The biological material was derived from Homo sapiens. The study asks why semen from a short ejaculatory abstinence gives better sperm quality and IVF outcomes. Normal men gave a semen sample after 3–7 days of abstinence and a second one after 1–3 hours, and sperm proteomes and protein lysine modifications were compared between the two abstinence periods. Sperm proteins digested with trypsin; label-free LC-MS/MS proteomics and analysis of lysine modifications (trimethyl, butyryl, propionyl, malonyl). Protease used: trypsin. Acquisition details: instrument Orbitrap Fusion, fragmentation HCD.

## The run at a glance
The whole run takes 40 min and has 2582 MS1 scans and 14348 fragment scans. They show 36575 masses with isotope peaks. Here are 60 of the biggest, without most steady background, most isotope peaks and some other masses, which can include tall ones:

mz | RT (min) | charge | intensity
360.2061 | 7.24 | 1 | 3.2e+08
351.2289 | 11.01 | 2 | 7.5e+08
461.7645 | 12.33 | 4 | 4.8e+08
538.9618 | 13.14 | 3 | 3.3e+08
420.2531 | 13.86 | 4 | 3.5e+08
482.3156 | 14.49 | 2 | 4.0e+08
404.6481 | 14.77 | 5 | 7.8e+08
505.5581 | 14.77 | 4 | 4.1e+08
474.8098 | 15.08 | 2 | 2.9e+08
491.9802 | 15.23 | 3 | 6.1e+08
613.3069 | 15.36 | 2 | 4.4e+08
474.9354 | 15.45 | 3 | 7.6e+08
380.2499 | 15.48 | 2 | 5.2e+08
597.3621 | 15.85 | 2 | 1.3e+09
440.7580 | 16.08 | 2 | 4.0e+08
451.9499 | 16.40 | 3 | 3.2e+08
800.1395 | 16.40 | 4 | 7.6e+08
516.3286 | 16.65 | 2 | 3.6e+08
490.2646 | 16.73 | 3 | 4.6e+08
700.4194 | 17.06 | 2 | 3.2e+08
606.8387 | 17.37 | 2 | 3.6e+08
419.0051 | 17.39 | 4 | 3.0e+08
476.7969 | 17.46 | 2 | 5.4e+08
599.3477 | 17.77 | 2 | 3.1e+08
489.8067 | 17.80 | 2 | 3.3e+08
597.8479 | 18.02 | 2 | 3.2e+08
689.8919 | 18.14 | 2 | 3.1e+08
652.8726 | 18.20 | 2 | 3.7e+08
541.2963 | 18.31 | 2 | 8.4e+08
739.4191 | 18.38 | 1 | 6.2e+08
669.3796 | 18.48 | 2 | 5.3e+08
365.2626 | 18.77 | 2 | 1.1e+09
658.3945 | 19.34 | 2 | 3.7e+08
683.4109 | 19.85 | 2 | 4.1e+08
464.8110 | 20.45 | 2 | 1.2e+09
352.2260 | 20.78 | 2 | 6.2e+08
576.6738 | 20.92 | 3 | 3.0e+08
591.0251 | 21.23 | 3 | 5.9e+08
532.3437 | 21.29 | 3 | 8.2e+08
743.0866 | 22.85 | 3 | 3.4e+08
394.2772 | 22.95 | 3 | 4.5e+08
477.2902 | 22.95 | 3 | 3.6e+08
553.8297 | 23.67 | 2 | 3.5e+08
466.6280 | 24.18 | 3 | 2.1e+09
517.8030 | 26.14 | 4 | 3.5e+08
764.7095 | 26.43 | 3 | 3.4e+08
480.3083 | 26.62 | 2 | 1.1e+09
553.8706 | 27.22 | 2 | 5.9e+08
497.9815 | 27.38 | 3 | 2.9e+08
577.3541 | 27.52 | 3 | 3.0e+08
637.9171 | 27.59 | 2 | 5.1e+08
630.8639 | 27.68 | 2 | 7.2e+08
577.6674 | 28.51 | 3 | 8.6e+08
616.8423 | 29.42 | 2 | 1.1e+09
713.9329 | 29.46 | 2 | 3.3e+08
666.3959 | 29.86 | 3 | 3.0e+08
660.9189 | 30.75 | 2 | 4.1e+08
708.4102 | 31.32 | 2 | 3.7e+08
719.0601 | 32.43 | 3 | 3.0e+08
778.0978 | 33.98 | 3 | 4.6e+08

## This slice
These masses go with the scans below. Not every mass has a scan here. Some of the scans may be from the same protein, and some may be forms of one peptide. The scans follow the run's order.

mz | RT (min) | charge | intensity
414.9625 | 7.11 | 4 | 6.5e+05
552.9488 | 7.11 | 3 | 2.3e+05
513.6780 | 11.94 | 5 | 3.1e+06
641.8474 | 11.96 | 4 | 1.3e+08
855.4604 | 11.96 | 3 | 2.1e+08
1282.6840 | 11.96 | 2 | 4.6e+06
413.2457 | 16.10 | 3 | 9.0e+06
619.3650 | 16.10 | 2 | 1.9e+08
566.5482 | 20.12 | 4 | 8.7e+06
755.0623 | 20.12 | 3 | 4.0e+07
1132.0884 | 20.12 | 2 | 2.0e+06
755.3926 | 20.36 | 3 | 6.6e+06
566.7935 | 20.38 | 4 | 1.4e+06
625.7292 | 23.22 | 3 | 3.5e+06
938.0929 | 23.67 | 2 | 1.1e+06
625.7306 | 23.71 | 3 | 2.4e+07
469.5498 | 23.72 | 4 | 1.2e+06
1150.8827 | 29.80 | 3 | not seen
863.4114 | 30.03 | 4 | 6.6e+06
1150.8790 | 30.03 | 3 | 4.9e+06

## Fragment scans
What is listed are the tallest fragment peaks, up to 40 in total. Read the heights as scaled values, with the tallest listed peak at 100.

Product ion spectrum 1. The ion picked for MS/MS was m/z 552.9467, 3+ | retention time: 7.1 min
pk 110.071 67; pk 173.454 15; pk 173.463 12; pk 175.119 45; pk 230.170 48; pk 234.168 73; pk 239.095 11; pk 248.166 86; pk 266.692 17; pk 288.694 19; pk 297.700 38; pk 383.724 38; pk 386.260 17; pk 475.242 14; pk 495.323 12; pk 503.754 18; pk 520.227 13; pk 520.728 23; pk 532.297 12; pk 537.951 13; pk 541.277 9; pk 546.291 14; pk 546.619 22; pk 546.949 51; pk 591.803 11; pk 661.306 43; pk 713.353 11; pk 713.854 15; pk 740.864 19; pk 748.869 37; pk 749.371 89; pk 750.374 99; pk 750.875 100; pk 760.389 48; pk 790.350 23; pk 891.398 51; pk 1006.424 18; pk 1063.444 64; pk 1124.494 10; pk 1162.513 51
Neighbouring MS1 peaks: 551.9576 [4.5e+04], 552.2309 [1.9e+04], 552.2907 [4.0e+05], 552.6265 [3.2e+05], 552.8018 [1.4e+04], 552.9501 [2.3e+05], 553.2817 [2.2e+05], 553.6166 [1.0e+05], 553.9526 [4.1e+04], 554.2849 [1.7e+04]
ID: HK[TMT6plex]VGDTEGEYHR (confidence 99%)
Source protein: A-kinase anchor protein 4 (AKAP4, Q5JQC9)
Matched peaks: 110.071 -> immonium H, 175.119 -> y1, 230.170 -> intact tag, 248.166 -> b2++, 288.694 -> b3-H2O++, 297.700 -> b3++, 383.724 -> b5++, 475.242 -> y3, 495.323 -> b2, 546.949 -> parent-H2O+++, 591.803 -> b9++, 661.306 -> y5, 760.389 -> y11++, 790.350 -> y6, 891.398 -> y7, 1006.424 -> y8, 1063.444 -> y9, 1162.513 -> y10

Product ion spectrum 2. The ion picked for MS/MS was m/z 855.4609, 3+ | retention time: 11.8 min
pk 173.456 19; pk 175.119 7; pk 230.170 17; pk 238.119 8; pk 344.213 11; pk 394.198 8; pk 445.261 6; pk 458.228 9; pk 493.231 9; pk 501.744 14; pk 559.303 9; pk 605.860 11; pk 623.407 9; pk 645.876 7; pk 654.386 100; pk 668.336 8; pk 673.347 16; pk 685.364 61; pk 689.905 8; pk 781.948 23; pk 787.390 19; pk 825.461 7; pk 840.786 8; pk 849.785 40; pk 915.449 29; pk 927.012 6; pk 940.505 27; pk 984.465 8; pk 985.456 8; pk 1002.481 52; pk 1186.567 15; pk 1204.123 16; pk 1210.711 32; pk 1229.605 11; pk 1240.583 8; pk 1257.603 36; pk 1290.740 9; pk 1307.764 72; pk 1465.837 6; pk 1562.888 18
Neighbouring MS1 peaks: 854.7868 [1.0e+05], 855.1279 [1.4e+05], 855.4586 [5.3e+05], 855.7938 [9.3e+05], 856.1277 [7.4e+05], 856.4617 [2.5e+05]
ID: [TMT6plex]-NTNNNQSPSAPPAK[TMT6plex]PPSTQR (confidence 99%)
Source protein: A-kinase anchor protein 4 (AKAP4, Q5JQC9)
Matched peaks: 175.119 -> y1, 230.170 -> intact tag, 344.213 -> b1, 445.261 -> b2, 559.303 -> b3, 605.860 -> y9++, 623.407 -> internal PPAK[TMT6plex], 645.876 -> y10-NH3++, 654.386 -> y10++, 668.336 -> y6-NH3, 673.347 -> b4, 685.364 -> y6, 689.905 -> y11++, 781.948 -> y13++, 787.390 -> b5, 825.461 -> y14++, 849.785 -> parent-NH3+++, 915.449 -> b6, 940.505 -> b14++, 984.465 -> b7-H2O, 985.456 -> b7-NH3, 1002.481 -> b7, 1186.567 -> b9, 1210.711 -> y9, 1229.605 -> a10, 1240.583 -> b10-NH3, 1257.603 -> b10, 1290.740 -> y10-NH3, 1307.764 -> y10, 1465.837 -> y12, 1562.888 -> y13

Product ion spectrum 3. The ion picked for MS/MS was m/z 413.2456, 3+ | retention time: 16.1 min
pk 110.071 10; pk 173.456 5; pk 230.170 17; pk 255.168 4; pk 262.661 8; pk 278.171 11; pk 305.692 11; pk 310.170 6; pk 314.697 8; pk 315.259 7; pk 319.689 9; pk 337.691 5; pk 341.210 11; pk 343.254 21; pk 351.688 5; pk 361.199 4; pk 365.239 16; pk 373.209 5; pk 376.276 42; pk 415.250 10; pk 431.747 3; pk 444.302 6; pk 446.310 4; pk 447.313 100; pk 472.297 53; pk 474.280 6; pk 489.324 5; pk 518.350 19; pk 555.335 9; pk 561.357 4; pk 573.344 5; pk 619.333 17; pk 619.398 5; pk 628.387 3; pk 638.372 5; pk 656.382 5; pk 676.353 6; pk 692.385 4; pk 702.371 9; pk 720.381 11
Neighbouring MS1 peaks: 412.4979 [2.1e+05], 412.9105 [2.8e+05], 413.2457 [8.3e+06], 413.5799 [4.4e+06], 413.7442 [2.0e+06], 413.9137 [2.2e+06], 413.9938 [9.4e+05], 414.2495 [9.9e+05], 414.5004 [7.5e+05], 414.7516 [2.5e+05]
ID: [TMT6plex]-LEM[Oxidation]TAAK[TMT6plex] (confidence 99%)
Source protein: A-kinase anchor protein 4 (AKAP4, Q5JQC9)
Matched peaks: 230.170 -> intact tag, 315.259 -> a1, 343.254 -> b1, 376.276 -> y1, 444.302 -> a2, 447.313 -> y2, 472.297 -> b2, 518.350 -> y3, 555.335 -> b3-CH4SO, 619.333 -> b3, 619.398 -> y4, 656.382 -> b4-CH4SO, 692.385 -> a4, 702.371 -> b4-H2O, 720.381 -> b4

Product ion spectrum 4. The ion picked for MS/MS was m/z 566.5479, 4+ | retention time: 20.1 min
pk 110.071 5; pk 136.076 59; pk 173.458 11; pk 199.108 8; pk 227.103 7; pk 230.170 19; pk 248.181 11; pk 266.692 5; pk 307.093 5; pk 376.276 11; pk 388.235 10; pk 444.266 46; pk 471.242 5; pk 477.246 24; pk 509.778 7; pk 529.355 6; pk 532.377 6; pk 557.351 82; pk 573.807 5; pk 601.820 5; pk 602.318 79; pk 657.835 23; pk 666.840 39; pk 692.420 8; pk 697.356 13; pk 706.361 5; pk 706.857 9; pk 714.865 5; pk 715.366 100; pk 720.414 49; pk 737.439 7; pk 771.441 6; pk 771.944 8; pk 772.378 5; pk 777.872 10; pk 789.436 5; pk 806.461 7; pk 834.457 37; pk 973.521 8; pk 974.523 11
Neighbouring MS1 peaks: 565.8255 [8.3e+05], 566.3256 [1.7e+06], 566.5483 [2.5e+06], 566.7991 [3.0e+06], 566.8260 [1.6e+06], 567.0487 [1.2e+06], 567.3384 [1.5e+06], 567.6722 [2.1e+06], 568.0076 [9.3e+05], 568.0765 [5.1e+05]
ID: [TMT6plex]-VDLYNPEGQQDQDRK[TMT6plex] (confidence 99%)
Source protein: A-kinase anchor protein 4 (AKAP4, Q5JQC9)
Matched peaks: 136.076 -> immonium Y, 199.108 -> internal PE-CO, 227.103 -> internal PE, 230.170 -> intact tag, 266.692 -> y2++, 376.276 -> y1, 388.235 -> y4++, 444.266 -> b2, 477.246 -> y10+++, 509.778 -> y6++, 529.355 -> a3, 532.377 -> y2, 557.351 -> b3, 573.807 -> y7++, 602.318 -> y8++, 657.835 -> y9-H2O++, 666.840 -> y9++, 692.420 -> a4, 706.361 -> y10-H2O++, 706.857 -> y10-NH3++, 715.366 -> y10++, 720.414 -> b4, 806.461 -> a5, 834.457 -> b5

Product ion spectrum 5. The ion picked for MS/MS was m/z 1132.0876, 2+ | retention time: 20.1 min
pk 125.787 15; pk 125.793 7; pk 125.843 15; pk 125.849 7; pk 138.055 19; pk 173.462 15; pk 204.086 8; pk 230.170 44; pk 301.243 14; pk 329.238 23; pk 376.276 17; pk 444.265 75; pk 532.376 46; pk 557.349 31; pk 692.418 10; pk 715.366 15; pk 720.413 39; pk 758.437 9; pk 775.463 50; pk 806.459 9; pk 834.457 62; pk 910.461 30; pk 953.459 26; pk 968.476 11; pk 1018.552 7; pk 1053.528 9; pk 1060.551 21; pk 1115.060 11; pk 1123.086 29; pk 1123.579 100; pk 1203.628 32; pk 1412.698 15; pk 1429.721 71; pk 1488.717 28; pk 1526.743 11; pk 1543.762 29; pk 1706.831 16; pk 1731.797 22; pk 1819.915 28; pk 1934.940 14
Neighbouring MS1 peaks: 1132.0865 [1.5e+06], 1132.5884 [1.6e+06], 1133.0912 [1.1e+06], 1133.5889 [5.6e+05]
The same neutral mass as scan 4, in a different charge state and at about the same time. Shared peaks include that scan's b2, b3, b4, b5, y1, y2 and y10++.
ID: [TMT6plex]-VDLYNPEGQQDQDRK[TMT6plex] (confidence 99%)
Source protein: A-kinase anchor protein 4 (AKAP4, Q5JQC9)
Matched peaks: 230.170 -> intact tag, 301.243 -> a1, 329.238 -> b1, 376.276 -> y1, 444.265 -> b2, 532.376 -> y2, 557.349 -> b3, 692.418 -> a4, 715.366 -> y10++, 720.413 -> b4, 758.437 -> y4-NH3, 775.463 -> y4, 806.459 -> a5, 834.457 -> b5, 910.461 -> y13++, 1018.552 -> y6, 1060.551 -> b7, 1123.086 -> parent-H2O++, 1123.579 -> parent-NH3++, 1203.628 -> y8, 1412.698 -> y10-NH3, 1429.721 -> y10, 1488.717 -> b11, 1526.743 -> y11-NH3, 1543.762 -> y11, 1706.831 -> y12, 1731.797 -> b13, 1819.915 -> y13, 1934.940 -> y14

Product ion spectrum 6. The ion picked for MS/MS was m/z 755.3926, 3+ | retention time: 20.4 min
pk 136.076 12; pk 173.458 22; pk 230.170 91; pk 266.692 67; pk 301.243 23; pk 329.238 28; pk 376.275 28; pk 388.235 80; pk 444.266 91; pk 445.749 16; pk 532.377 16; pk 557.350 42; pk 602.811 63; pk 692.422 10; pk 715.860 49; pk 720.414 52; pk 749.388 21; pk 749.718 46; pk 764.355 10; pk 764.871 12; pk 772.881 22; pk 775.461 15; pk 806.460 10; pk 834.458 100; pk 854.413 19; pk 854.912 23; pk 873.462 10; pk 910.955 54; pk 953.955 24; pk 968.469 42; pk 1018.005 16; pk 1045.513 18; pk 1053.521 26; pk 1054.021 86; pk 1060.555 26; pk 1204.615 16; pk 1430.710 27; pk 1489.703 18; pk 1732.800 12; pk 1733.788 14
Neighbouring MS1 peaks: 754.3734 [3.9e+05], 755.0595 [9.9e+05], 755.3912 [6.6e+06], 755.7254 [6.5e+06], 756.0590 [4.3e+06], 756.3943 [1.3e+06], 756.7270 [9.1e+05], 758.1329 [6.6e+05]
Against scan 4, the neutral mass is about 0.99 Da heavier. Recurring here: scan 4's b2, b3, b4, b5, y1, y2, y2++ and y4++. Shifted by that mass, divided by the ion's charge: that scan's y8++ to 602.811, y10++ to 715.860.
ID: [TMT6plex]-VDLYNPEGQQ[Deamidated]DQDRK[TMT6plex] (confidence 70%); or [TMT6plex]-VDLYNPEGQ[Deamidated]QDQDRK[TMT6plex] (confidence 30%)
Too few site-determining ions to place the modification firmly.
Source protein: A-kinase anchor protein 4 (AKAP4, Q5JQC9)
Matched peaks (top candidate): 136.076 -> immonium Y, 230.170 -> intact tag, 266.692 -> y2++, 301.243 -> a1, 329.238 -> b1, 376.275 -> y1, 388.235 -> y4++, 444.266 -> b2, 445.749 -> y5++, 532.377 -> y2, 557.350 -> b3, 602.811 -> y8++, 692.422 -> a4, 715.860 -> y10++, 720.414 -> b4, 749.388 -> parent-H2O+++, 749.718 -> parent-NH3+++, 772.881 -> y11++, 775.461 -> y4, 806.460 -> a5, 834.458 -> b5, 854.413 -> y12++, 854.912 -> y12++ iso1, 873.462 -> y5-NH3, 910.955 -> y13++, 968.469 -> y14++, 1060.555 -> b7, 1204.615 -> y8, 1430.710 -> y10, 1489.703 -> b11, 1732.800 -> b13, 1733.788 -> b13 iso1

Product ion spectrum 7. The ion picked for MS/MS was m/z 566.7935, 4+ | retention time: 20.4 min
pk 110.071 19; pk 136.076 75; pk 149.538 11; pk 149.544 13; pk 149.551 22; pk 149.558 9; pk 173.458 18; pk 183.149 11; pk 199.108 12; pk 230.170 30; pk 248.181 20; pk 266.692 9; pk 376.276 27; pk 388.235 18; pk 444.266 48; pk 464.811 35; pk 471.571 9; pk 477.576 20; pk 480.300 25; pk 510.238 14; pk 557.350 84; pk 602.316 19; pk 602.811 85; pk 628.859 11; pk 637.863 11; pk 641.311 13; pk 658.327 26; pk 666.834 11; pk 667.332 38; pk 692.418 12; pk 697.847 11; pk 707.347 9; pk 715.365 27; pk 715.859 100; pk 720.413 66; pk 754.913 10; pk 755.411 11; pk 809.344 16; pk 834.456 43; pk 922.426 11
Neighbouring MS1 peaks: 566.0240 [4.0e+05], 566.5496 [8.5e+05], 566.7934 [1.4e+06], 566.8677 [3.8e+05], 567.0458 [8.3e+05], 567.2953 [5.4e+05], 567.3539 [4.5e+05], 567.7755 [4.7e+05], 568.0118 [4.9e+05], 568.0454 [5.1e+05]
ID: [TMT6plex]-VDLYNPEGQ[Deamidated]QDQDRK[TMT6plex] (confidence 45%); or [TMT6plex]-VDLYNPEGQQ[Deamidated]DQDRK[TMT6plex] (confidence 40%)
Too few site-determining ions to place the modification firmly.
Source protein: A-kinase anchor protein 4 (AKAP4, Q5JQC9)
Matched peaks (top candidate): 136.076 -> immonium Y, 230.170 -> intact tag, 266.692 -> y2++, 376.276 -> y1, 388.235 -> y4++, 444.266 -> b2, 477.576 -> y10+++, 557.350 -> b3, 602.811 -> y8++, 658.327 -> y9-H2O++, 667.332 -> y9++, 692.418 -> a4, 707.347 -> y10-NH3++, 715.859 -> y10++, 720.413 -> b4, 834.456 -> b5

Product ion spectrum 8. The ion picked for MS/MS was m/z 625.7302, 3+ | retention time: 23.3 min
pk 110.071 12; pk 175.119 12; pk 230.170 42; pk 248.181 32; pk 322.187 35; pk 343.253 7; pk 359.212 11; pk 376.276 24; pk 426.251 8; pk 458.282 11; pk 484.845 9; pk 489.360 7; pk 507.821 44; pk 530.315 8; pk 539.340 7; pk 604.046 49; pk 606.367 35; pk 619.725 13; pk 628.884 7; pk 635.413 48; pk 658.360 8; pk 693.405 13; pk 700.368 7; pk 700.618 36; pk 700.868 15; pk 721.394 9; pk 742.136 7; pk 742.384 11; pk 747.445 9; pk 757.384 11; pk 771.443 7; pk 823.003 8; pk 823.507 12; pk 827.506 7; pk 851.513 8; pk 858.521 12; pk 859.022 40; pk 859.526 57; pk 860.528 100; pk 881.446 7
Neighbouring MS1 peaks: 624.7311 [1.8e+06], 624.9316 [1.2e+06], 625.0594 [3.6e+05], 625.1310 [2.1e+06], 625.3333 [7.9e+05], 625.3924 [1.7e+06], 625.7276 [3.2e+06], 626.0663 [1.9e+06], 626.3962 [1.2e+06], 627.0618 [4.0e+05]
ID: [TMT6plex]-EIIVIK[TMT6plex]DTEK[TMT6plex] (confidence 90%)
Source protein: A-kinase anchor protein 4 (AKAP4, Q5JQC9)
Matched peaks: 230.170 -> intact tag, 359.212 -> b1, 376.276 -> y1, 606.367 -> y3, 619.725 -> parent-H2O+++, 635.413 -> b7++, 721.394 -> y4

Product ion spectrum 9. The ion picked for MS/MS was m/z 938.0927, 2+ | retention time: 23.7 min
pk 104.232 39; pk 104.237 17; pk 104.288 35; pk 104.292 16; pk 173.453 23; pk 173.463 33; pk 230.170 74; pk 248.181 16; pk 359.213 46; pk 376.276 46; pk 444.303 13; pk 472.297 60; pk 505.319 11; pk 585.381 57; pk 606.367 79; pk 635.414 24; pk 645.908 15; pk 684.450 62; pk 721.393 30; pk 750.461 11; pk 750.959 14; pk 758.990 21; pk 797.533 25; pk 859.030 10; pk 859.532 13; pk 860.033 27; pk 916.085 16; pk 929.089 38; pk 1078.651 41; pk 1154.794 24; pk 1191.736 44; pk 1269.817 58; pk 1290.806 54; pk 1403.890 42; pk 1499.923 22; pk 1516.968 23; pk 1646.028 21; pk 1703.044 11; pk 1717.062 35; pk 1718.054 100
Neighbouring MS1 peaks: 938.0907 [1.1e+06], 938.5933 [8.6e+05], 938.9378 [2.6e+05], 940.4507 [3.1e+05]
Same neutral mass as scan 8, in a different charge state and at about the same time. Recurring here: that scan's b1, b7++, y1, y3 and y4.
ID: [TMT6plex]-EIIVIK[TMT6plex]DTEK[TMT6plex] (confidence 99%)
Source protein: A-kinase anchor protein 4 (AKAP4, Q5JQC9)
Matched peaks: 230.170 -> intact tag, 359.213 -> b1, 376.276 -> y1, 444.303 -> a2, 472.297 -> b2, 505.319 -> y2, 585.381 -> b3, 606.367 -> y3, 635.414 -> b7++, 645.908 -> y7++, 684.450 -> b4, 721.393 -> y4, 750.461 -> b9++, 750.959 -> b9++ iso1, 758.990 -> y9++, 797.533 -> b5, 929.089 -> parent-H2O++, 1078.651 -> y5, 1154.794 -> b6, 1191.736 -> y6, 1269.817 -> b7, 1290.806 -> y7, 1403.890 -> y8, 1516.968 -> y9

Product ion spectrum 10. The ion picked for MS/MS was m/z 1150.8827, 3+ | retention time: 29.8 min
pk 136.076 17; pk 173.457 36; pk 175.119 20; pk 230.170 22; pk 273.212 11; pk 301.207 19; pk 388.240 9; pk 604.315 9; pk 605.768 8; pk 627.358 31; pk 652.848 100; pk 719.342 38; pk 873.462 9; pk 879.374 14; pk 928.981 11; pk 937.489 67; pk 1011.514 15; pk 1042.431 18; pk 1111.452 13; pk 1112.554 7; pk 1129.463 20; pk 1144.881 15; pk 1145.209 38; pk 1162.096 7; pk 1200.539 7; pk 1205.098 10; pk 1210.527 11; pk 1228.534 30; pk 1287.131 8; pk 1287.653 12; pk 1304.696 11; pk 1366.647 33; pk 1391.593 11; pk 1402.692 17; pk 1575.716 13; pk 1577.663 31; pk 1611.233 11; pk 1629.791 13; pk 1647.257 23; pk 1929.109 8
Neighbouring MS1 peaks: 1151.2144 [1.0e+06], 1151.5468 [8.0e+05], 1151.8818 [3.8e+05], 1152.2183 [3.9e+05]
ID: [TMT6plex]-ASSEN[Deamidated]C[Carbamidomethyl]YSVYADQVNIDYLMNRPQNLR (confidence 99%)
Source protein: A-kinase anchor protein 4 (AKAP4, Q5JQC9)
Matched peaks: 136.076 -> immonium Y, 175.119 -> y1, 230.170 -> intact tag, 273.212 -> a1, 301.207 -> b1, 388.240 -> b2, 604.315 -> b4, 627.358 -> y5, 652.848 -> y10++, 719.342 -> b5, 873.462 -> y14++, 879.374 -> b6, 928.981 -> y15-NH3++, 937.489 -> y15++, 1011.514 -> y8-NH3, 1042.431 -> b7, 1111.452 -> b8-H2O, 1129.463 -> b8, 1144.881 -> parent-H2O+++, 1145.209 -> parent-NH3+++, 1200.539 -> a9, 1205.098 -> y20++, 1210.527 -> b9-H2O, 1228.534 -> b9, 1287.653 -> y10-NH3, 1304.696 -> y10, 1366.647 -> y22++, 1391.593 -> b10, 1402.692 -> y11-NH3, 1575.716 -> y26++, 1577.663 -> b12

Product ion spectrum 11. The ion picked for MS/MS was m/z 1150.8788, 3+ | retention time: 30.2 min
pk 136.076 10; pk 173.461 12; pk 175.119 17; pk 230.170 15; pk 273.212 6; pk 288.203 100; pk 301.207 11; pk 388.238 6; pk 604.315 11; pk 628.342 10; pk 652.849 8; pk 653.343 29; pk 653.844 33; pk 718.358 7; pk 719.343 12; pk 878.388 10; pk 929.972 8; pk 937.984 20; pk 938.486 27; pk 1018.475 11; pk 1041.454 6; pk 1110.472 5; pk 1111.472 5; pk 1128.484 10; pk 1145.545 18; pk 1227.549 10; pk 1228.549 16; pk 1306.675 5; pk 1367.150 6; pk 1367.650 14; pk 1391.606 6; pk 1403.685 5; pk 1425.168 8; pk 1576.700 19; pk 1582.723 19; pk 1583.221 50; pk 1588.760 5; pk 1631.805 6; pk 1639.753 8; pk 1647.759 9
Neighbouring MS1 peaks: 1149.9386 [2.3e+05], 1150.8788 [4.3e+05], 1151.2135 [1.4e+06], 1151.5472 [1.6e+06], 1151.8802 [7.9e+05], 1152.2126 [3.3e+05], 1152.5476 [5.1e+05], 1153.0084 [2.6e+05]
The same precursor as scan 10 and at about the same time. A modification may sit on another residue here, which would move the fragments between the two sites. The peaks in common include that scan's b1, b2, b4 and y1.
ID: [TMT6plex]-ASSENC[Carbamidomethyl]YSVYADQVNIDYLMNRPQN[Deamidated]LR (confidence 99%)
Source protein: A-kinase anchor protein 4 (AKAP4, Q5JQC9)
Matched peaks: 136.076 -> immonium Y, 175.119 -> y1, 230.170 -> intact tag, 273.212 -> a1, 288.203 -> y2, 301.207 -> b1, 388.238 -> b2, 604.315 -> b4, 628.342 -> y5, 653.343 -> y10++, 653.844 -> y10++ iso1, 718.358 -> b5, 878.388 -> b6, 937.984 -> y15++, 938.486 -> y15++ iso1, 1041.454 -> b7, 1110.472 -> b8-H2O, 1111.472 -> b8-H2O iso1, 1128.484 -> b8, 1227.549 -> b9, 1367.150 -> y22++, 1367.650 -> y22++ iso1, 1403.685 -> y11-NH3

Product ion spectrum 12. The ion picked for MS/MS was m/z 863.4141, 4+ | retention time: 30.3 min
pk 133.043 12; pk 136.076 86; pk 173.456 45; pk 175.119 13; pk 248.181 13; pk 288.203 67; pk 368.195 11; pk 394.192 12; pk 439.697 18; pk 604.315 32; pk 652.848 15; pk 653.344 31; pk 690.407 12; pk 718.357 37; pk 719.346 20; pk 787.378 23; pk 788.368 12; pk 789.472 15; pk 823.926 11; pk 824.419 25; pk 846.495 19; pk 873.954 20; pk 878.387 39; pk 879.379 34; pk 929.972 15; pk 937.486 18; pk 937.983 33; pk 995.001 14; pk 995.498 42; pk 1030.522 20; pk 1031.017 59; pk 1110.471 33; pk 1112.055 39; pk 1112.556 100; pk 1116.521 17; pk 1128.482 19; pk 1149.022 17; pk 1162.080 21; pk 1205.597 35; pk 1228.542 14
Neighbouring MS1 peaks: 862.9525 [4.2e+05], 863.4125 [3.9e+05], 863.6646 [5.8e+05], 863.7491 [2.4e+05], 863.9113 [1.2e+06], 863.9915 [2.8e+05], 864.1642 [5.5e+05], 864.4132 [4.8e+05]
The same neutral mass as scan 11, in a different charge state and at about the same time. Shared peaks include scan 11's b4, b5, b6, b8, y1, y2, y10++ and y15++.
ID: [TMT6plex]-ASSENC[Carbamidomethyl]YSVYADQVNIDYLMNRPQN[Deamidated]LR (confidence 80%); or [TMT6plex]-ASSENC[Carbamidomethyl]YSVYADQVN[Deamidated]IDYLMNRPQNLR (confidence 10%); or [TMT6plex]-ASSENC[Carbamidomethyl]YSVYADQVNIDYLMN[Deamidated]RPQNLR (confidence 5%)
Too few site-determining ions to place the modification firmly.
Source protein: A-kinase anchor protein 4 (AKAP4, Q5JQC9)
Matched peaks (top candidate): 133.043 -> immonium C(cam), 136.076 -> immonium Y, 175.119 -> y1, 288.203 -> y2, 604.315 -> b4, 653.344 -> y10++, 718.357 -> b5, 788.368 -> y26++++, 824.419 -> y13++, 873.954 -> y14++, 878.387 -> b6, 937.983 -> y15++, 995.498 -> y16++, 1031.017 -> y17++, 1110.471 -> b8-H2O, 1112.556 -> y18++, 1128.482 -> b8, 1162.080 -> y19++, 1205.597 -> y20++

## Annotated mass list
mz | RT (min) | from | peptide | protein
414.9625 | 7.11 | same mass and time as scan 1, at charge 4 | HK[TMT6plex]VGDTEGEYHR | AKAP4
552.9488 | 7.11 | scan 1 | HK[TMT6plex]VGDTEGEYHR | AKAP4
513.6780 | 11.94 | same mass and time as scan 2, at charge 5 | [TMT6plex]-NTNNNQSPSAPPAK[TMT6plex]PPSTQR | AKAP4
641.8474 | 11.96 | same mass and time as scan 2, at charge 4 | [TMT6plex]-NTNNNQSPSAPPAK[TMT6plex]PPSTQR | AKAP4
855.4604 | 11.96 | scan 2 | [TMT6plex]-NTNNNQSPSAPPAK[TMT6plex]PPSTQR | AKAP4
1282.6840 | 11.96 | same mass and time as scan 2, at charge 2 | [TMT6plex]-NTNNNQSPSAPPAK[TMT6plex]PPSTQR | AKAP4
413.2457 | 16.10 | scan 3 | [TMT6plex]-LEM[Oxidation]TAAK[TMT6plex] | AKAP4
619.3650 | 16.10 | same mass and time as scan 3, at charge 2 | [TMT6plex]-LEM[Oxidation]TAAK[TMT6plex] | AKAP4
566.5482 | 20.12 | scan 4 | [TMT6plex]-VDLYNPEGQQDQDRK[TMT6plex] | AKAP4
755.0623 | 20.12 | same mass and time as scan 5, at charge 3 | [TMT6plex]-VDLYNPEGQQDQDRK[TMT6plex] | AKAP4
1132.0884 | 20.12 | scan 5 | [TMT6plex]-VDLYNPEGQQDQDRK[TMT6plex] | AKAP4
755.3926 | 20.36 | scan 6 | [TMT6plex]-VDLYNPEGQQ[Deamidated]DQDRK[TMT6plex] (site uncertain) | AKAP4
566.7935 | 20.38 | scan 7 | [TMT6plex]-VDLYNPEGQ[Deamidated]QDQDRK[TMT6plex] (site uncertain) | AKAP4
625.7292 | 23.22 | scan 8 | [TMT6plex]-EIIVIK[TMT6plex]DTEK[TMT6plex] | AKAP4
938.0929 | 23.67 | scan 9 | [TMT6plex]-EIIVIK[TMT6plex]DTEK[TMT6plex] | AKAP4
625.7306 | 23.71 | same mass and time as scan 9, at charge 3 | [TMT6plex]-EIIVIK[TMT6plex]DTEK[TMT6plex] | AKAP4
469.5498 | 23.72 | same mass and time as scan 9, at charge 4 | [TMT6plex]-EIIVIK[TMT6plex]DTEK[TMT6plex] | AKAP4
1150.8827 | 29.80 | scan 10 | [TMT6plex]-ASSEN[Deamidated]C[Carbamidomethyl]YSVYADQVNIDYLMNRPQNLR | AKAP4
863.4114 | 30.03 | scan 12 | [TMT6plex]-ASSENC[Carbamidomethyl]YSVYADQVNIDYLMNRPQN[Deamidated]LR (site uncertain) | AKAP4
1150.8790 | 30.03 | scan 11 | [TMT6plex]-ASSENC[Carbamidomethyl]YSVYADQVNIDYLMNRPQN[Deamidated]LR | AKAP4

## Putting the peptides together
- Scans 1, 2, 3, 4, 5, 6, 7, 8, 9, 10, 11 and 12: 6 peptides of A-kinase anchor protein 4 (AKAP4, Q5JQC9). These scans cover residues 26-40, 78-87 and 138-203 of its 854 residues.